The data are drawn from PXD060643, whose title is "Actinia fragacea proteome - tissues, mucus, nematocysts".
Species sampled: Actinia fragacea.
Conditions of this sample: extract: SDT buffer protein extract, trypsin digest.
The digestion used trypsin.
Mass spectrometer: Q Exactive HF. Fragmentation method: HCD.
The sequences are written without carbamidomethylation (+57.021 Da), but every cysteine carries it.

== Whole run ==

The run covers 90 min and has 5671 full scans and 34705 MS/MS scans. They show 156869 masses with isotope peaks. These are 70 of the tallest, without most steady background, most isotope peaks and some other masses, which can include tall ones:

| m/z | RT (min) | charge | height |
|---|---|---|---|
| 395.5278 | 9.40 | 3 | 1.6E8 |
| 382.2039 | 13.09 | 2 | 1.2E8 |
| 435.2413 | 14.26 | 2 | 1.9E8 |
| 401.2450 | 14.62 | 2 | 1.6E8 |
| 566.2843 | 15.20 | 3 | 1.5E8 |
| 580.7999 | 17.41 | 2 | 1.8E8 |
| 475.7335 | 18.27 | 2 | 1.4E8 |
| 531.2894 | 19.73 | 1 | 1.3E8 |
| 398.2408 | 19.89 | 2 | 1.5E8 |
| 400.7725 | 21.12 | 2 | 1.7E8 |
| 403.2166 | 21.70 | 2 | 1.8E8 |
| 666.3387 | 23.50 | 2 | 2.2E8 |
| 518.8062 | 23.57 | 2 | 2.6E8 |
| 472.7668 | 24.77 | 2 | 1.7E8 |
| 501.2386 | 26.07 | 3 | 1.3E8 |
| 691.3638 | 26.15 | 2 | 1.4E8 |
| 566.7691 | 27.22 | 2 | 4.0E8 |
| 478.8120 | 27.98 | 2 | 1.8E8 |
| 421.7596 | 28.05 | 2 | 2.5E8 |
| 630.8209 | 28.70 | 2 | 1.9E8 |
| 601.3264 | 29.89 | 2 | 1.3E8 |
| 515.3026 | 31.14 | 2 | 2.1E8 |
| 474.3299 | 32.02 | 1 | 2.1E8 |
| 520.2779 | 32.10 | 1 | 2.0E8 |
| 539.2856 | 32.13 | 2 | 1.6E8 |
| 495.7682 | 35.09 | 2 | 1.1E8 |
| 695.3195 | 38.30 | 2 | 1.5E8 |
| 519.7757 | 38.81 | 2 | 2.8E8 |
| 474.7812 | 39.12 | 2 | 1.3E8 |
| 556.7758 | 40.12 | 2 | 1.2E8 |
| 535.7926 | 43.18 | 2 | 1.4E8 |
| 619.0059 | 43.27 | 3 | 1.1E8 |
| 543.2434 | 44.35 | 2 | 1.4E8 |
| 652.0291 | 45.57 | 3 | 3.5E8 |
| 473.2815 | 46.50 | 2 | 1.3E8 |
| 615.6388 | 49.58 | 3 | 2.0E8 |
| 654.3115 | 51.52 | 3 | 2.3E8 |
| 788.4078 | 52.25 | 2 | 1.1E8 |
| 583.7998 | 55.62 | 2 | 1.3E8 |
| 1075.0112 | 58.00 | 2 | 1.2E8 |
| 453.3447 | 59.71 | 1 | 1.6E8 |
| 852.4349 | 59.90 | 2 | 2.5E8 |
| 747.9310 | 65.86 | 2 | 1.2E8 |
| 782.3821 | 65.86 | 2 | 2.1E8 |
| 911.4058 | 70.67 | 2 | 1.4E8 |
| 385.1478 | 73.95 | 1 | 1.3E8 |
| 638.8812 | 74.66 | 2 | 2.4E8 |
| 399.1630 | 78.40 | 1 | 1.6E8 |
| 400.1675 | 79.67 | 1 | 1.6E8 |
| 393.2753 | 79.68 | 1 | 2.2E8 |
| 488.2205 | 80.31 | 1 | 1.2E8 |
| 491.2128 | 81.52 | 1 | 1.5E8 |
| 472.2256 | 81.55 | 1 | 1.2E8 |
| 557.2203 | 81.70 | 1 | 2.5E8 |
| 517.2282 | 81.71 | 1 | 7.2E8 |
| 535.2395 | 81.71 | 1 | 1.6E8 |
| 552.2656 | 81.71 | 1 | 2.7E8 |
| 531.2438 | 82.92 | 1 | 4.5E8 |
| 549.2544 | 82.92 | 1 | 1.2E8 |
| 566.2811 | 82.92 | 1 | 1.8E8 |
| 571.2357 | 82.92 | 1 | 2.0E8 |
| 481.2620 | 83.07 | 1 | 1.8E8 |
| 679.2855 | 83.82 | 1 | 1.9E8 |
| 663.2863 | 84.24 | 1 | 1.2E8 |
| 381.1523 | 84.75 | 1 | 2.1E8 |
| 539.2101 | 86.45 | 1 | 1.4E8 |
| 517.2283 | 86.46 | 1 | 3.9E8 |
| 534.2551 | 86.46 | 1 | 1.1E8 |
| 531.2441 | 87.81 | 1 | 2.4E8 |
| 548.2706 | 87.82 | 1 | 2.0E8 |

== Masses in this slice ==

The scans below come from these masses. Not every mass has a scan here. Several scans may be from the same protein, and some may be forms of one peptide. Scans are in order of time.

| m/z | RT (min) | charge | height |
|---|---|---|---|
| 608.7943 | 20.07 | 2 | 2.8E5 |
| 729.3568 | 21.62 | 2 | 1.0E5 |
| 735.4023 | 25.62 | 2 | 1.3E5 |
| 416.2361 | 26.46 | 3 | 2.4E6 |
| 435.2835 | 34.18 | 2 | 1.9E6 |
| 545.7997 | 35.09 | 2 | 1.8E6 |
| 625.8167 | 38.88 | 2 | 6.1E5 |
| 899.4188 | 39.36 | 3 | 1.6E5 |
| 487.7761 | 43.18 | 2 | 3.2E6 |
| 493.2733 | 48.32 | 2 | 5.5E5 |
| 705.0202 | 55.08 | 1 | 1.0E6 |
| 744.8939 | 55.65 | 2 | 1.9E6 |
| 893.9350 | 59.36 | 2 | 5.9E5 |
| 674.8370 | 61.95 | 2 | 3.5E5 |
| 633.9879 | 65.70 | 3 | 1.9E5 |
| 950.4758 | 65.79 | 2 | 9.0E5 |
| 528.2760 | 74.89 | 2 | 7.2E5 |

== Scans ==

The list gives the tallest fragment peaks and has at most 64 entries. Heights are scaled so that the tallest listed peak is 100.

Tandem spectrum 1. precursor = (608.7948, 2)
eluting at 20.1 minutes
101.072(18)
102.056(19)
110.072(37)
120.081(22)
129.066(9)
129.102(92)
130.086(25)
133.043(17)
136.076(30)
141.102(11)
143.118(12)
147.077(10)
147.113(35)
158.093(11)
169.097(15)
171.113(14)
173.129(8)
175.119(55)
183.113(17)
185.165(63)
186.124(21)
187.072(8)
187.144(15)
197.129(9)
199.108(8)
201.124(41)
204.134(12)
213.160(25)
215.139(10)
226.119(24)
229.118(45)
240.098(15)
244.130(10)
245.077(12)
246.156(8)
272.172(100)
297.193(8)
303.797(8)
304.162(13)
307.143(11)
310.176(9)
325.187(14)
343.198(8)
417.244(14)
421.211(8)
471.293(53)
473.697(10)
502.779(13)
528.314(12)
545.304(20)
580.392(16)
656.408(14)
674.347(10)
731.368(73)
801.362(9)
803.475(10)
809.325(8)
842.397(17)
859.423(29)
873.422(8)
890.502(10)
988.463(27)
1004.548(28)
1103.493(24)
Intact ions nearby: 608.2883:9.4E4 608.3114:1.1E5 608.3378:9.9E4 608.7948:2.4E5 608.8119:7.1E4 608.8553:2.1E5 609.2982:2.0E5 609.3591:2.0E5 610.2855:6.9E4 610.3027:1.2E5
What it could be:
1) LDEQGEQLER (confidence 0.99)
Protein: Synaptosomal-associated protein (LOC116295592, A0A6P8I3A1, Actinia tenebrosa)
Peak labels: 101.072 is Imm-Q; 102.056 is Imm-E; 158.093 is y1-NH3+; 175.119 is y1+; 201.124 is a2+; 229.118 is b2+; 304.162 is y2+; 417.244 is y3+; 421.211 is y7-H2O++; 545.304 is y4+; 674.347 is y5+; 731.368 is y6+; 842.397 is y7-NH3+; 859.423 is y7+; 988.463 is y8+; 1103.493 is y9+

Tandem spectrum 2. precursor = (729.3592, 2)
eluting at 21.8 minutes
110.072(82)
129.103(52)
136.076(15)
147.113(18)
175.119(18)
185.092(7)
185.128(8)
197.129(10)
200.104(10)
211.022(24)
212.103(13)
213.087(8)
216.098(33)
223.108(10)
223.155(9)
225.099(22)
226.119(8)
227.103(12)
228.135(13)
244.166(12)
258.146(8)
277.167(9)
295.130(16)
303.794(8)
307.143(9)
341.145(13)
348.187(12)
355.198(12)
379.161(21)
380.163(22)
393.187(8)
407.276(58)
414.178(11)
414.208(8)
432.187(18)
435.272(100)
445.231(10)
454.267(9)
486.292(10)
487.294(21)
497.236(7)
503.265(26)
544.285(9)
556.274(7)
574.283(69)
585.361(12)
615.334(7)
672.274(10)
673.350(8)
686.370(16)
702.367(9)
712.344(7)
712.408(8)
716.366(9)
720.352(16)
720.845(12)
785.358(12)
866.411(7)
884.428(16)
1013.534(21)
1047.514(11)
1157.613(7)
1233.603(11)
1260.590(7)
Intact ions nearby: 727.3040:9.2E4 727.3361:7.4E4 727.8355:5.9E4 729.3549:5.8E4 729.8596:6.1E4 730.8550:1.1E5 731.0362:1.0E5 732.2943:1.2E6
What it could be:
1) HSSVTCLVPESNK (confidence 0.99)
Protein: S-adenosylmethionine-dependent nucleotide dehydratase RSAD2 (LOC116294777, A0A6P8HS46, Actinia tenebrosa)
Peak labels: 110.072 is Imm-H; 129.103 is y1-H2O+; 147.113 is y1+; 225.099 is b2+; 348.187 is y3+; 393.187 is b7++; 556.274 is y5-H2O+; 574.283 is y5+; 672.274 is b6+; 673.350 is y6+; 720.352 is p-H2O++; 720.845 is p-NH3++; 785.358 is b7+; 866.411 is b8-H2O+; 884.428 is b8+; 1047.514 is y9+; 1233.603 is y11+

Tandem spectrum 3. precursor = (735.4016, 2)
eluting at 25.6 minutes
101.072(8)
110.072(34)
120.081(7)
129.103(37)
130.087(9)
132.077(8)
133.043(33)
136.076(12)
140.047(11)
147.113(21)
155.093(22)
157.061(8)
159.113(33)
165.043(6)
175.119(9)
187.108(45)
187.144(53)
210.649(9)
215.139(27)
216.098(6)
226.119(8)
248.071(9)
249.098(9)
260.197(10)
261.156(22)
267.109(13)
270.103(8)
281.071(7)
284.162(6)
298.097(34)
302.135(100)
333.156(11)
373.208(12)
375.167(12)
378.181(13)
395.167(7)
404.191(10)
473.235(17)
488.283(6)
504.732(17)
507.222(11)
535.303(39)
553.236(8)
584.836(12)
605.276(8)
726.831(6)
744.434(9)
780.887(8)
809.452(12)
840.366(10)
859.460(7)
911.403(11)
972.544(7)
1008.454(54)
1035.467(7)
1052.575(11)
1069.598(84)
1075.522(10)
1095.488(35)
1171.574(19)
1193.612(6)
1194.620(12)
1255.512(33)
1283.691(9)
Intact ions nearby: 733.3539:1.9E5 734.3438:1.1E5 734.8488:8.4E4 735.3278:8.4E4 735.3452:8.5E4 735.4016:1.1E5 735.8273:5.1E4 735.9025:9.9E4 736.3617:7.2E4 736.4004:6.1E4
What it could be:
1) SVDVPLDKQNINK (confidence 0.99)
Protein: 60S ribosomal protein L27 (LOC116301138, A0A6P8IGQ3, Actinia tenebrosa)
Peak labels: 101.072 is Imm-Q; 129.103 is y1-H2O+; 130.087 is y1-NH3+; 147.113 is y1+; 159.113 is a2+; 187.108 is b2+; 261.156 is y2+; 302.135 is b3+; 488.283 is y4+; 535.303 is y9++; 584.836 is y10++; 744.434 is y6+; 859.460 is y7+; 972.544 is y8+; 1052.575 is y9-NH3+; 1069.598 is y9+; 1283.691 is y11+

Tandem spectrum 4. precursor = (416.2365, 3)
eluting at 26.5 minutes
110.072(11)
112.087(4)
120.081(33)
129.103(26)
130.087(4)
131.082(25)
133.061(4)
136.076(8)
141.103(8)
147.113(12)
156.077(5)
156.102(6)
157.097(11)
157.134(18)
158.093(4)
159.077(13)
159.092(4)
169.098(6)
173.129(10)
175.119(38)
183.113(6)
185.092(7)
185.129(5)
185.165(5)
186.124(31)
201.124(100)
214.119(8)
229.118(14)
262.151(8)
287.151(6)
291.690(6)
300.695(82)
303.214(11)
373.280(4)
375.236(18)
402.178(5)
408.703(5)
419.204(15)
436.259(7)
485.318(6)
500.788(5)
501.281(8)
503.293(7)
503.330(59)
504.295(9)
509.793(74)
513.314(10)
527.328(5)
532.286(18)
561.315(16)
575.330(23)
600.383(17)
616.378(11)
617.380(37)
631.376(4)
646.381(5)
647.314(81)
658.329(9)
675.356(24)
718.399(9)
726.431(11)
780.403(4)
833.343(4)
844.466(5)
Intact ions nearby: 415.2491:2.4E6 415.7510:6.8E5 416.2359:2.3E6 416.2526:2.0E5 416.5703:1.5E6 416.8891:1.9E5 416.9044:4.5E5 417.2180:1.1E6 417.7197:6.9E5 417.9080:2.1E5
What it could be:
1) DIFRDPSLKR (confidence 0.99)
Protein: 60S ribosomal protein L27 (LOC116301138, A0A6P8IGQ3, Actinia tenebrosa)
Peak labels: 112.087 is Imm-R-NH3; 120.081 is Imm-F; 157.097 is int(PS-CO); 158.093 is y1-NH3+; 175.119 is y1+; 185.092 is int(PS); 201.124 is a2+; 229.118 is b2+; 291.690 is y5-H2O++; 300.695 is y5++; 303.214 is y2+; 419.204 is int(FRD); 436.259 is y7++; 485.318 is y4-H2O+; 500.788 is y8-H2O++; 501.281 is y8-NH3++; 503.330 is y4+; 504.295 is a4+; 509.793 is y8++; 532.286 is b4+; 600.383 is y5+; 647.314 is b5+

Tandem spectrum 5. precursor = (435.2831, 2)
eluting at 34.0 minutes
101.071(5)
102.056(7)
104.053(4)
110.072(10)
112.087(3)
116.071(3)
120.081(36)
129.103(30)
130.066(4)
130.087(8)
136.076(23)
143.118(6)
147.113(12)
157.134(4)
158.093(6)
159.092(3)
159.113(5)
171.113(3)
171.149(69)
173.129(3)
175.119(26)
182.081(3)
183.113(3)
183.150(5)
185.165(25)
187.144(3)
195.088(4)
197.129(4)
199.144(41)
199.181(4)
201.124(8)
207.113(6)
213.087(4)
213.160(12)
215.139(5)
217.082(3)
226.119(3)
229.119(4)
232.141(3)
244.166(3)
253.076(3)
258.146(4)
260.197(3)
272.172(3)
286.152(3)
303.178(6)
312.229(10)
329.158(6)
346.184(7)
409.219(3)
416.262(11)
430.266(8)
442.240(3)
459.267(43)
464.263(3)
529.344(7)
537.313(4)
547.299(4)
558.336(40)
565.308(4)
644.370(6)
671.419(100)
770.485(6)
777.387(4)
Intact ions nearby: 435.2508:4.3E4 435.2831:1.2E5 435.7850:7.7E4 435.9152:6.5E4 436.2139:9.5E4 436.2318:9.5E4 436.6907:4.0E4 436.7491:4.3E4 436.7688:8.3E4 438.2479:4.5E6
What it could be:
1) VVLVLNGR (confidence 0.99)
Protein: 60S ribosomal protein L27 (LOC116301138, A0A6P8IGQ3, Actinia tenebrosa)
Peak labels: 112.087 is Imm-R-NH3; 158.093 is y1-NH3+; 171.149 is a2+; 175.119 is y1+; 185.165 is int(VL-CO); 199.144 is b2+; 213.160 is int(VL); 232.141 is y2+; 312.229 is b3+; 329.158 is y3-NH3+; 346.184 is y3+; 442.240 is y4-NH3+; 459.267 is y4+; 558.336 is y5+; 671.419 is y6+; 770.485 is y7+

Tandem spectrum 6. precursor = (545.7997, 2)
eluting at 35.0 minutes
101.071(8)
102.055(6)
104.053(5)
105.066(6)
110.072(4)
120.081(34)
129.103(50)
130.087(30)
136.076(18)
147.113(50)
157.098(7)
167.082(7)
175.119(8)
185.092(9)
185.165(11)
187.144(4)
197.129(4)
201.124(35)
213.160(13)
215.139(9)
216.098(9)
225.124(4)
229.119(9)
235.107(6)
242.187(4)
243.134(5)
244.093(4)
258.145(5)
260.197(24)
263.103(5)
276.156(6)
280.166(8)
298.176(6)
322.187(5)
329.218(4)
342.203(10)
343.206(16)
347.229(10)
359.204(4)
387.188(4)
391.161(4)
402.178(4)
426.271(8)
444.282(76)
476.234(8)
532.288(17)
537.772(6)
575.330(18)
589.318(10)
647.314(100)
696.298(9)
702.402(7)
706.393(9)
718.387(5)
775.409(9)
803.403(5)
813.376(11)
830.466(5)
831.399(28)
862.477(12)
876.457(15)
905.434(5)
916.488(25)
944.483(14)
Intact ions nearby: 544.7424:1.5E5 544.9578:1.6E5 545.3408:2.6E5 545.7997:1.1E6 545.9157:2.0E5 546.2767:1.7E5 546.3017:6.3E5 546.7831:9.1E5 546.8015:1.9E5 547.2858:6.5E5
Compared with scan 4, this peptide measures about 156.10 Da lighter. The peaks in common include that scan's b2+, b4+ and b5+. Shifted by that mass: scan 4's y2+ to 147.113 (y1+ here), y4+ to 347.229 (y3+ here), y5+ to 444.282 (y4+ here).
What it could be:
1) DIFRDPSLK (confidence 0.99)
Protein: 60S ribosomal protein L27 (LOC116301138, A0A6P8IGQ3, Actinia tenebrosa)
Peak labels: 120.081 is Imm-F; 129.103 is y1-H2O+; 130.087 is y1-NH3+; 147.113 is y1+; 157.098 is int(PS-CO); 167.082 is int(PS-H2O); 185.092 is int(PS); 201.124 is a2+; 229.119 is b2+; 242.187 is y2-H2O+; 260.197 is y2+; 280.166 is int(PSL-H2O); 298.176 is int(PSL); 329.218 is y3-H2O+; 347.229 is y3+; 426.271 is y4-H2O+; 444.282 is y4+; 532.288 is b4+; 647.314 is b5+; 803.403 is a7+; 831.399 is b7+; 862.477 is y7+; 916.488 is a8+; 944.483 is b8+
Probable second peptide in the scan: FDQLLAEEK, charge 2, m/z 546.78; its peaks: 263.103 is b2+; 276.156 is y2+; 391.161 is b3+; 476.234 is y4+; 589.318 is y5+; 702.402 is y6+; 830.466 is y7+

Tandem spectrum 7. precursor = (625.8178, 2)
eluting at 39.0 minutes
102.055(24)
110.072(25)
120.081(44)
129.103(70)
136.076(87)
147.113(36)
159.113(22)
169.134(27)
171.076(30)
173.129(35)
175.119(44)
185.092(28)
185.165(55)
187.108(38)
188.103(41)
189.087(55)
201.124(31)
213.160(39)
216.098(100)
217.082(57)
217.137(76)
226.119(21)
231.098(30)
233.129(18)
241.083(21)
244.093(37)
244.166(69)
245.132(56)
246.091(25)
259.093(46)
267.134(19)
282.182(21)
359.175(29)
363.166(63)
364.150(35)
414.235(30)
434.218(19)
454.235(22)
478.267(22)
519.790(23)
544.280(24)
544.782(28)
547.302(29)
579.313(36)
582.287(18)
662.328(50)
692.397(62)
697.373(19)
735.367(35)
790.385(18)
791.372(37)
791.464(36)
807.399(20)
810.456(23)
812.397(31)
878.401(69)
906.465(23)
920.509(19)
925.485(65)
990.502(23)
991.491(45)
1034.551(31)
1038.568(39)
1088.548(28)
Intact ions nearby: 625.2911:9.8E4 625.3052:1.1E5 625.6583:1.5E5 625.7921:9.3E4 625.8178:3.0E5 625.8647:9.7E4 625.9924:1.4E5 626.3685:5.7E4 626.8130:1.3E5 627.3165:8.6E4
What it could be:
1) SENEVITSFPK (confidence 0.99)
Protein: Vacuolar protein sorting-associated protein 13A-like (LOC116294988, A0A6P8HSY8, Actinia tenebrosa)
Peak labels: 102.055 is Imm-E; 120.081 is Imm-F; 129.103 is y1-H2O+; 147.113 is y1+; 189.087 is a2+; 217.082 is b2+; 244.166 is y2+; 478.267 is y4+; 579.313 is y5+; 692.397 is y6+; 791.464 is y7+; 920.509 is y8+; 1034.551 is y9+

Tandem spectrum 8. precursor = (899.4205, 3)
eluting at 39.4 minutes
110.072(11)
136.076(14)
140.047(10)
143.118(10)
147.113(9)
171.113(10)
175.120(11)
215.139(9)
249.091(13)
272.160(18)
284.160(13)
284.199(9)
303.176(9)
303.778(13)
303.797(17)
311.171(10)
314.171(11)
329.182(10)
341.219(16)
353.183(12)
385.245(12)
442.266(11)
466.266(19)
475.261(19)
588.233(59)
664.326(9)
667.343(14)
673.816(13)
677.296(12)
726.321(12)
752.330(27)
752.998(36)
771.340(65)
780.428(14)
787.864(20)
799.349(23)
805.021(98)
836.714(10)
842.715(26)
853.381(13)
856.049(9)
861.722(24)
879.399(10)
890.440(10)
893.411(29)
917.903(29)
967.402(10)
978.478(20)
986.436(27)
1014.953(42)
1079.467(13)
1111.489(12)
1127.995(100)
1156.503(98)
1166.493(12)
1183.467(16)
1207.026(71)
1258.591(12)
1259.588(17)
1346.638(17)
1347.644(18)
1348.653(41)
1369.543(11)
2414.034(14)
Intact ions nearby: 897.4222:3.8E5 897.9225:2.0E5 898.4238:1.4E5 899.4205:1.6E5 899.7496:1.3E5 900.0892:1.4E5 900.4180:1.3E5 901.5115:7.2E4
What it could be:
1) LGITGPEGHEMCRPEEVEAEATQR (confidence 0.99)
Protein: dihydropyrimidinase (LOC116307765, A0A6P8JAU8, Actinia tenebrosa)
Peak labels: 110.072 is Imm-H; 143.118 is a2+; 171.113 is b2+; 175.120 is y1+; 215.139 is int(IT); 272.160 is int(GIT); 284.199 is b3+; 303.176 is y2+; 329.182 is int(GITG); 385.245 is b4+; 442.266 is b5+; 475.261 is y4+; 787.864 is y13++; 805.021 is y21+++; 842.715 is y22+++; 853.381 is y14++; 861.722 is y23+++; 893.411 is p-H2O+++; 917.903 is y15++; 986.436 is y16++; 1014.953 is y17++; 1079.467 is y18++; 1111.489 is b20++; 1127.995 is y19++; 1156.503 is y20++; 1207.026 is y21++; 1258.591 is y11+; 1259.588 is y11+ 13C

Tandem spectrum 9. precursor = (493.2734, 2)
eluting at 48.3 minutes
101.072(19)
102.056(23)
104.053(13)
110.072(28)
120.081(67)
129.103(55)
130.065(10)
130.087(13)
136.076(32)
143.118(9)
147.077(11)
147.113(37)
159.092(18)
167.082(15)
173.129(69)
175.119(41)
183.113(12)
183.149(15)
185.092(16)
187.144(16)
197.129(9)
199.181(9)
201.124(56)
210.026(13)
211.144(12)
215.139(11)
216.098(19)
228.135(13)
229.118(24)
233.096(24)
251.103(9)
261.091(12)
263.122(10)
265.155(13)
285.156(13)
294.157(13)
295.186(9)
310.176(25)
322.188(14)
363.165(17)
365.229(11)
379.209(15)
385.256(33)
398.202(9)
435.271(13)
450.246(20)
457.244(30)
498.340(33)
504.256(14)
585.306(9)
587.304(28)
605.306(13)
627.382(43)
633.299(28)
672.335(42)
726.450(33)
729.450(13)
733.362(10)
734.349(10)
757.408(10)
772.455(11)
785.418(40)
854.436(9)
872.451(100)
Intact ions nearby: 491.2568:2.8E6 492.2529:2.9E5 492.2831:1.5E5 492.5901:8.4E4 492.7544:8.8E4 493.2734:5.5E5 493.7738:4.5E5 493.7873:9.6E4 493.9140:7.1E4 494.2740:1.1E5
What it could be:
1) ISLSQFYK (confidence 0.99)
Protein: Bifunctional epoxide hydrolase 2-like (LOC116301187, A0A6P8IH33, Actinia tenebrosa)
Peak labels: 101.072 is Imm-Q; 120.081 is Imm-F; 129.103 is y1-H2O+; 130.087 is y1-NH3+; 136.076 is Imm-Y; 147.113 is y1+; 173.129 is a2+; 183.113 is b2-H2O+; 201.124 is b2+; 310.176 is y2+; 363.165 is int(SQF); 457.244 is y3+; 585.306 is y4+; 672.335 is y5+; 785.418 is y6+; 854.436 is y7-H2O+; 872.451 is y7+

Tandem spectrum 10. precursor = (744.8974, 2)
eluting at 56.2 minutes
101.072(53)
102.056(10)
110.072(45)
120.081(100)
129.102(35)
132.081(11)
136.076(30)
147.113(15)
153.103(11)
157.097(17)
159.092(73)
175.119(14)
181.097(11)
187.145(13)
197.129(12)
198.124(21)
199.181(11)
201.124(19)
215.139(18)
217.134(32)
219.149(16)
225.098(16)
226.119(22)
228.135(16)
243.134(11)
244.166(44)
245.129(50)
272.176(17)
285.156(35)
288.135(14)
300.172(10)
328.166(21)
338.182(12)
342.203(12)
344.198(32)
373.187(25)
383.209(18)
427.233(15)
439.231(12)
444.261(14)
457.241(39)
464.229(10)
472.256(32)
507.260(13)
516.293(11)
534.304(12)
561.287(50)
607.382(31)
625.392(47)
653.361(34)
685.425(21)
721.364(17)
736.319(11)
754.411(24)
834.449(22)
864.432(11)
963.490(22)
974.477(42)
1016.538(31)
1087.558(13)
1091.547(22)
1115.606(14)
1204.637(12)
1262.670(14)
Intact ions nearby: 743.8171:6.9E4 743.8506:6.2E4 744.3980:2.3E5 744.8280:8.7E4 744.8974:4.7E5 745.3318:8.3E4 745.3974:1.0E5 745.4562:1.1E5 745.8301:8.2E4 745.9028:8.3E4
What it could be:
1) GVQLQELSAVAMSR (confidence 0.99)
Protein: Vacuolar protein sorting-associated protein 13A-like (LOC116294988, A0A6P8HSY8, Actinia tenebrosa)
Peak labels: 101.072 is Imm-Q; 102.056 is Imm-E; 129.102 is a2+; 157.097 is b2+; 175.119 is y1+; 245.129 is y2-NH3+; 285.156 is b3+; 464.229 is y4+; 721.364 is y7+; 834.449 is y8+; 963.490 is y9+; 1091.547 is y10+; 1204.637 is y11+

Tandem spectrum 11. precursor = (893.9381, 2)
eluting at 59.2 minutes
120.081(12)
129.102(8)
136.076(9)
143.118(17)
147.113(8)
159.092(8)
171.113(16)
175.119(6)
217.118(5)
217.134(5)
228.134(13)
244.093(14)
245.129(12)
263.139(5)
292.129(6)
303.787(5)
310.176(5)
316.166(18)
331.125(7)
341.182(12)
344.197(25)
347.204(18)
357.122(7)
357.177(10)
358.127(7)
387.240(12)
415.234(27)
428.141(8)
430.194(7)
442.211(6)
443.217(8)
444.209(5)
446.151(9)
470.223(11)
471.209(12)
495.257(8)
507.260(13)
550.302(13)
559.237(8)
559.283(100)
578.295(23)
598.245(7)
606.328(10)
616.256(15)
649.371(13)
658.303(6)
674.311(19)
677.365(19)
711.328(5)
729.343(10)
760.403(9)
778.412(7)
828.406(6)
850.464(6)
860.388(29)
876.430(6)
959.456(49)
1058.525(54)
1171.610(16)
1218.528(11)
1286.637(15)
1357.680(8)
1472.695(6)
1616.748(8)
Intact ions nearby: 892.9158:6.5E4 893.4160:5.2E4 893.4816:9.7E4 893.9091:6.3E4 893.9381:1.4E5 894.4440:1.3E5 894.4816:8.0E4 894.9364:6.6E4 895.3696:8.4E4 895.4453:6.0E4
What it could be:
1) AVGSDADIVVWDPDATR (confidence 0.99)
Protein: dihydropyrimidinase (LOC116307765, A0A6P8JAU8, Actinia tenebrosa)
Peak labels: 143.118 is a2+; 159.092 is Imm-W; 171.113 is b2+; 175.119 is y1+; 228.134 is b3+; 331.125 is int(GSDA); 347.204 is y3+; 430.194 is b5+; 559.283 is y5+; 598.245 is b7-H2O+; 616.256 is b7+; 674.311 is y6+; 711.328 is b8-H2O+; 729.343 is b8+; 828.406 is b9+; 860.388 is y7+; 959.456 is y8+; 1058.525 is y9+; 1171.610 is y10+; 1286.637 is y11+; 1357.680 is y12+; 1472.695 is y13+; 1616.748 is y15+

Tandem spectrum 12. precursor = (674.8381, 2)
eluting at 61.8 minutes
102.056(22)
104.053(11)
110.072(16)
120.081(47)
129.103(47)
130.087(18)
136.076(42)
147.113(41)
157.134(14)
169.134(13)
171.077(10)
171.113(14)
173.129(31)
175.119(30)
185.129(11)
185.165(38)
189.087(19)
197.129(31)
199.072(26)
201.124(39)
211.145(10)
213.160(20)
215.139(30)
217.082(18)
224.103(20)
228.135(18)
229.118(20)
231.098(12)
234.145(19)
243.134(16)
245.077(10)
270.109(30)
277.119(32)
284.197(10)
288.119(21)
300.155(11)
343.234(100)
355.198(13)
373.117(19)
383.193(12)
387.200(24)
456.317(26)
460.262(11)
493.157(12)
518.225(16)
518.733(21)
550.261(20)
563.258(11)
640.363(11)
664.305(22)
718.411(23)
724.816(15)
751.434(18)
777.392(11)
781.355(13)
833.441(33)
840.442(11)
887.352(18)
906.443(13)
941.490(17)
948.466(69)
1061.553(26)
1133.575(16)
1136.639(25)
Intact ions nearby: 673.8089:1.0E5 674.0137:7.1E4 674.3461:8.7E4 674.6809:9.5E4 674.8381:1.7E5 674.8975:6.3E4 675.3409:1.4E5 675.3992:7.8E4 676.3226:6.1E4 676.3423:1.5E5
What it could be:
1) ESALDDFDLPVK (confidence 0.99)
Protein: Vacuolar protein sorting-associated protein 13A-like (LOC116294988, A0A6P8HSY8, Actinia tenebrosa)
Peak labels: 102.056 is a1+; 120.081 is Imm-F; 129.103 is y1-H2O+; 130.087 is y1-NH3+; 147.113 is y1+; 189.087 is a2+; 199.072 is b2-H2O+; 217.082 is b2+; 270.109 is b3-H2O+; 288.119 is b3+; 300.155 is int(ALD); 343.234 is y3+; 383.193 is b4-H2O+; 456.317 is y4+; 493.157 is int(DDFD); 718.411 is y6+; 833.441 is y7+; 948.466 is y8+; 1061.553 is y9+

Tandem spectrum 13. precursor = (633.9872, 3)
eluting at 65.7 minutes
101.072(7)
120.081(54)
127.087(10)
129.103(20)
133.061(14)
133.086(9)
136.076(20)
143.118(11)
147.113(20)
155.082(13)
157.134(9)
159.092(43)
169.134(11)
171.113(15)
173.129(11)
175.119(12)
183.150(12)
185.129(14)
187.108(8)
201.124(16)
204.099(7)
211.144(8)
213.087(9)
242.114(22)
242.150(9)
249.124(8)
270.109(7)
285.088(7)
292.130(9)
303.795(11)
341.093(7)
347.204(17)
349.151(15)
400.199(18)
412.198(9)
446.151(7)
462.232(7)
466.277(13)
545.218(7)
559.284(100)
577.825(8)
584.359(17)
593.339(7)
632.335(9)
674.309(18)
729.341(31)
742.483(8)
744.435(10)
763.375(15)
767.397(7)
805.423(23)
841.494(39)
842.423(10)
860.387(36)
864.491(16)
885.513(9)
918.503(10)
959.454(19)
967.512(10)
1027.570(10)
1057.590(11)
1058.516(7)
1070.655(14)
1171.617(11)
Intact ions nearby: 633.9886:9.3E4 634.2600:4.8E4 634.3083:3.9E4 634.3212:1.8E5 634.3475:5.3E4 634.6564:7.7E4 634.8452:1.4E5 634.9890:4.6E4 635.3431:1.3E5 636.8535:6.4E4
Relative to scan 11, the neutral mass is about 113.08 Da heavier. Recurring here: scan 11's y1+, y3+, y5+, y6+, y7+, y8+, y9+ and y10+. Shifted by that mass: that scan's b7+ to 729.341 (b8+ here), b8+ to 842.423 (b9+ here).
What it could be:
1) IAVGSDADIVVWDPDATR (confidence 0.99)
Protein: dihydropyrimidinase (LOC116307765, A0A6P8JAU8, Actinia tenebrosa)
Peak labels: 157.134 is a2+; 159.092 is Imm-W; 175.119 is y1+; 185.129 is b2+; 347.204 is y3+; 462.232 is y4+; 559.284 is y5+; 674.309 is y6+; 729.341 is b8+; 842.423 is b9+; 860.387 is y7+; 959.454 is y8+; 1058.516 is y9+; 1171.617 is y10+

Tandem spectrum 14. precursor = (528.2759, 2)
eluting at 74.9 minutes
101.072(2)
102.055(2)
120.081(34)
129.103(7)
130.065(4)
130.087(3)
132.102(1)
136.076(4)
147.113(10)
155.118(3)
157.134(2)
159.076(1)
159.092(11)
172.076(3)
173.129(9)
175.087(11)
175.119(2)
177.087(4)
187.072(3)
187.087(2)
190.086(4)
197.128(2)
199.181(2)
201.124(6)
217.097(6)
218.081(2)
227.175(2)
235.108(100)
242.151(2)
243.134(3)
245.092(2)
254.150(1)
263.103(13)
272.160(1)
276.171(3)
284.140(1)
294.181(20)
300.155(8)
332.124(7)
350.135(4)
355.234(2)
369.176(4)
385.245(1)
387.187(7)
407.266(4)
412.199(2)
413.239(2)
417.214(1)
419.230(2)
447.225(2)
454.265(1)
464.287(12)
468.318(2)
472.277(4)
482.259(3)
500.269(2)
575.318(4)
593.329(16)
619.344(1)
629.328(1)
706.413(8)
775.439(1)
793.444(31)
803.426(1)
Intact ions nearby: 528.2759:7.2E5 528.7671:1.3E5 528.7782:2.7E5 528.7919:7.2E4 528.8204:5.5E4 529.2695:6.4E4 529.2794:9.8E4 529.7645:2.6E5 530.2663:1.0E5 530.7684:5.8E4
What it could be:
1) DFSIEGLFK (confidence 0.99)
Protein: Bifunctional epoxide hydrolase 2-like (LOC116301187, A0A6P8IH33, Actinia tenebrosa)
Peak labels: 102.055 is Imm-E; 120.081 is Imm-F; 129.103 is y1-H2O+; 130.087 is y1-NH3+; 147.113 is y1+; 159.076 is int(EG-CO); 173.129 is int(SI-CO); 187.072 is int(EG); 201.124 is int(SI); 235.108 is a2+; 243.134 is int(IE); 245.092 is b2-H2O+; 263.103 is b2+; 276.171 is y2-H2O+; 294.181 is y2+; 300.155 is int(IEG); 332.124 is b3-H2O+; 350.135 is b3+; 387.187 is int(SIEG); 407.266 is y3+; 413.239 is int(IEGL); 447.225 is int(EGLF); 464.287 is y4+; 575.318 is y5-H2O+; 593.329 is y5+; 706.413 is y6+; 775.439 is y7-H2O+; 793.444 is y7+

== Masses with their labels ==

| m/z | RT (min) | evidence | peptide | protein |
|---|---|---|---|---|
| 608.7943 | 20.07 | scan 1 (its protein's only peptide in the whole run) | LDEQGEQLER | Synaptosomal-associated protein (A0A6P8I3A1) (rests on one peptide) |
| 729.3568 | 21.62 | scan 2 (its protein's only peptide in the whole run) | HSSVTCLVPESNK | S-adenosylmethionine-dependent nucleotide dehydratase RSAD2 (A0A6P8HS46) (rests on one peptide) |
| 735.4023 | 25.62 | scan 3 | SVDVPLDKQNINK | 60S ribosomal protein L27 (A0A6P8IGQ3) |
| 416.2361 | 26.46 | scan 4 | DIFRDPSLKR | 60S ribosomal protein L27 (A0A6P8IGQ3) |
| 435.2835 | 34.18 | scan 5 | VVLVLNGR | 60S ribosomal protein L27 (A0A6P8IGQ3) |
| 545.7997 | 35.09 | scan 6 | DIFRDPSLK | 60S ribosomal protein L27 (A0A6P8IGQ3) |
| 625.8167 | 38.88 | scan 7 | SENEVITSFPK | Vacuolar protein sorting-associated protein 13A-like (A0A6P8HSY8) |
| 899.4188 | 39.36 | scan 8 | LGITGPEGHEMCRPEEVEAEATQR | dihydropyrimidinase (A0A6P8JAU8) |
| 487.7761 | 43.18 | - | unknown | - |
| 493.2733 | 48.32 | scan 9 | ISLSQFYK | Bifunctional epoxide hydrolase 2-like (A0A6P8IH33) |
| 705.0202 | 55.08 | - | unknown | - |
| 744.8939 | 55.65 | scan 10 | GVQLQELSAVAMSR | Vacuolar protein sorting-associated protein 13A-like (A0A6P8HSY8) |
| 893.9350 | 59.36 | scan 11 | AVGSDADIVVWDPDATR | dihydropyrimidinase (A0A6P8JAU8) |
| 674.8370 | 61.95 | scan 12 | ESALDDFDLPVK | Vacuolar protein sorting-associated protein 13A-like (A0A6P8HSY8) |
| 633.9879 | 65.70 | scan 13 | IAVGSDADIVVWDPDATR | dihydropyrimidinase (A0A6P8JAU8) |
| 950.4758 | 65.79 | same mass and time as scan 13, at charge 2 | IAVGSDADIVVWDPDATR | dihydropyrimidinase (A0A6P8JAU8) |
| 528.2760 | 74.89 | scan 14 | DFSIEGLFK | Bifunctional epoxide hydrolase 2-like (A0A6P8IH33) |

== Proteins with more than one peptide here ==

- Scans 3, 4, 5 and 6: 4 peptides of 60S ribosomal protein L27 (LOC116301138, A0A6P8IGQ3, Actinia tenebrosa). These scans cover residues 10-17 and 86-108 of its 136 residues.
- Scans 7, 10 and 12: 3 peptides of Vacuolar protein sorting-associated protein 13A-like (LOC116294988, A0A6P8HSY8, Actinia tenebrosa). These scans cover residues 45-56, 478-488 and 627-640 of its 3641 residues.
- Scans 8, 11 and 13: 3 peptides of dihydropyrimidinase (LOC116307765, A0A6P8JAU8, Actinia tenebrosa). These scans cover residues 209-232 and 395-412 of its 568 residues.
- Scans 9 and 14: 2 peptides of Bifunctional epoxide hydrolase 2-like (LOC116301187, A0A6P8IH33, Actinia tenebrosa). These scans cover residues 56-63 and 83-91 of its 553 residues.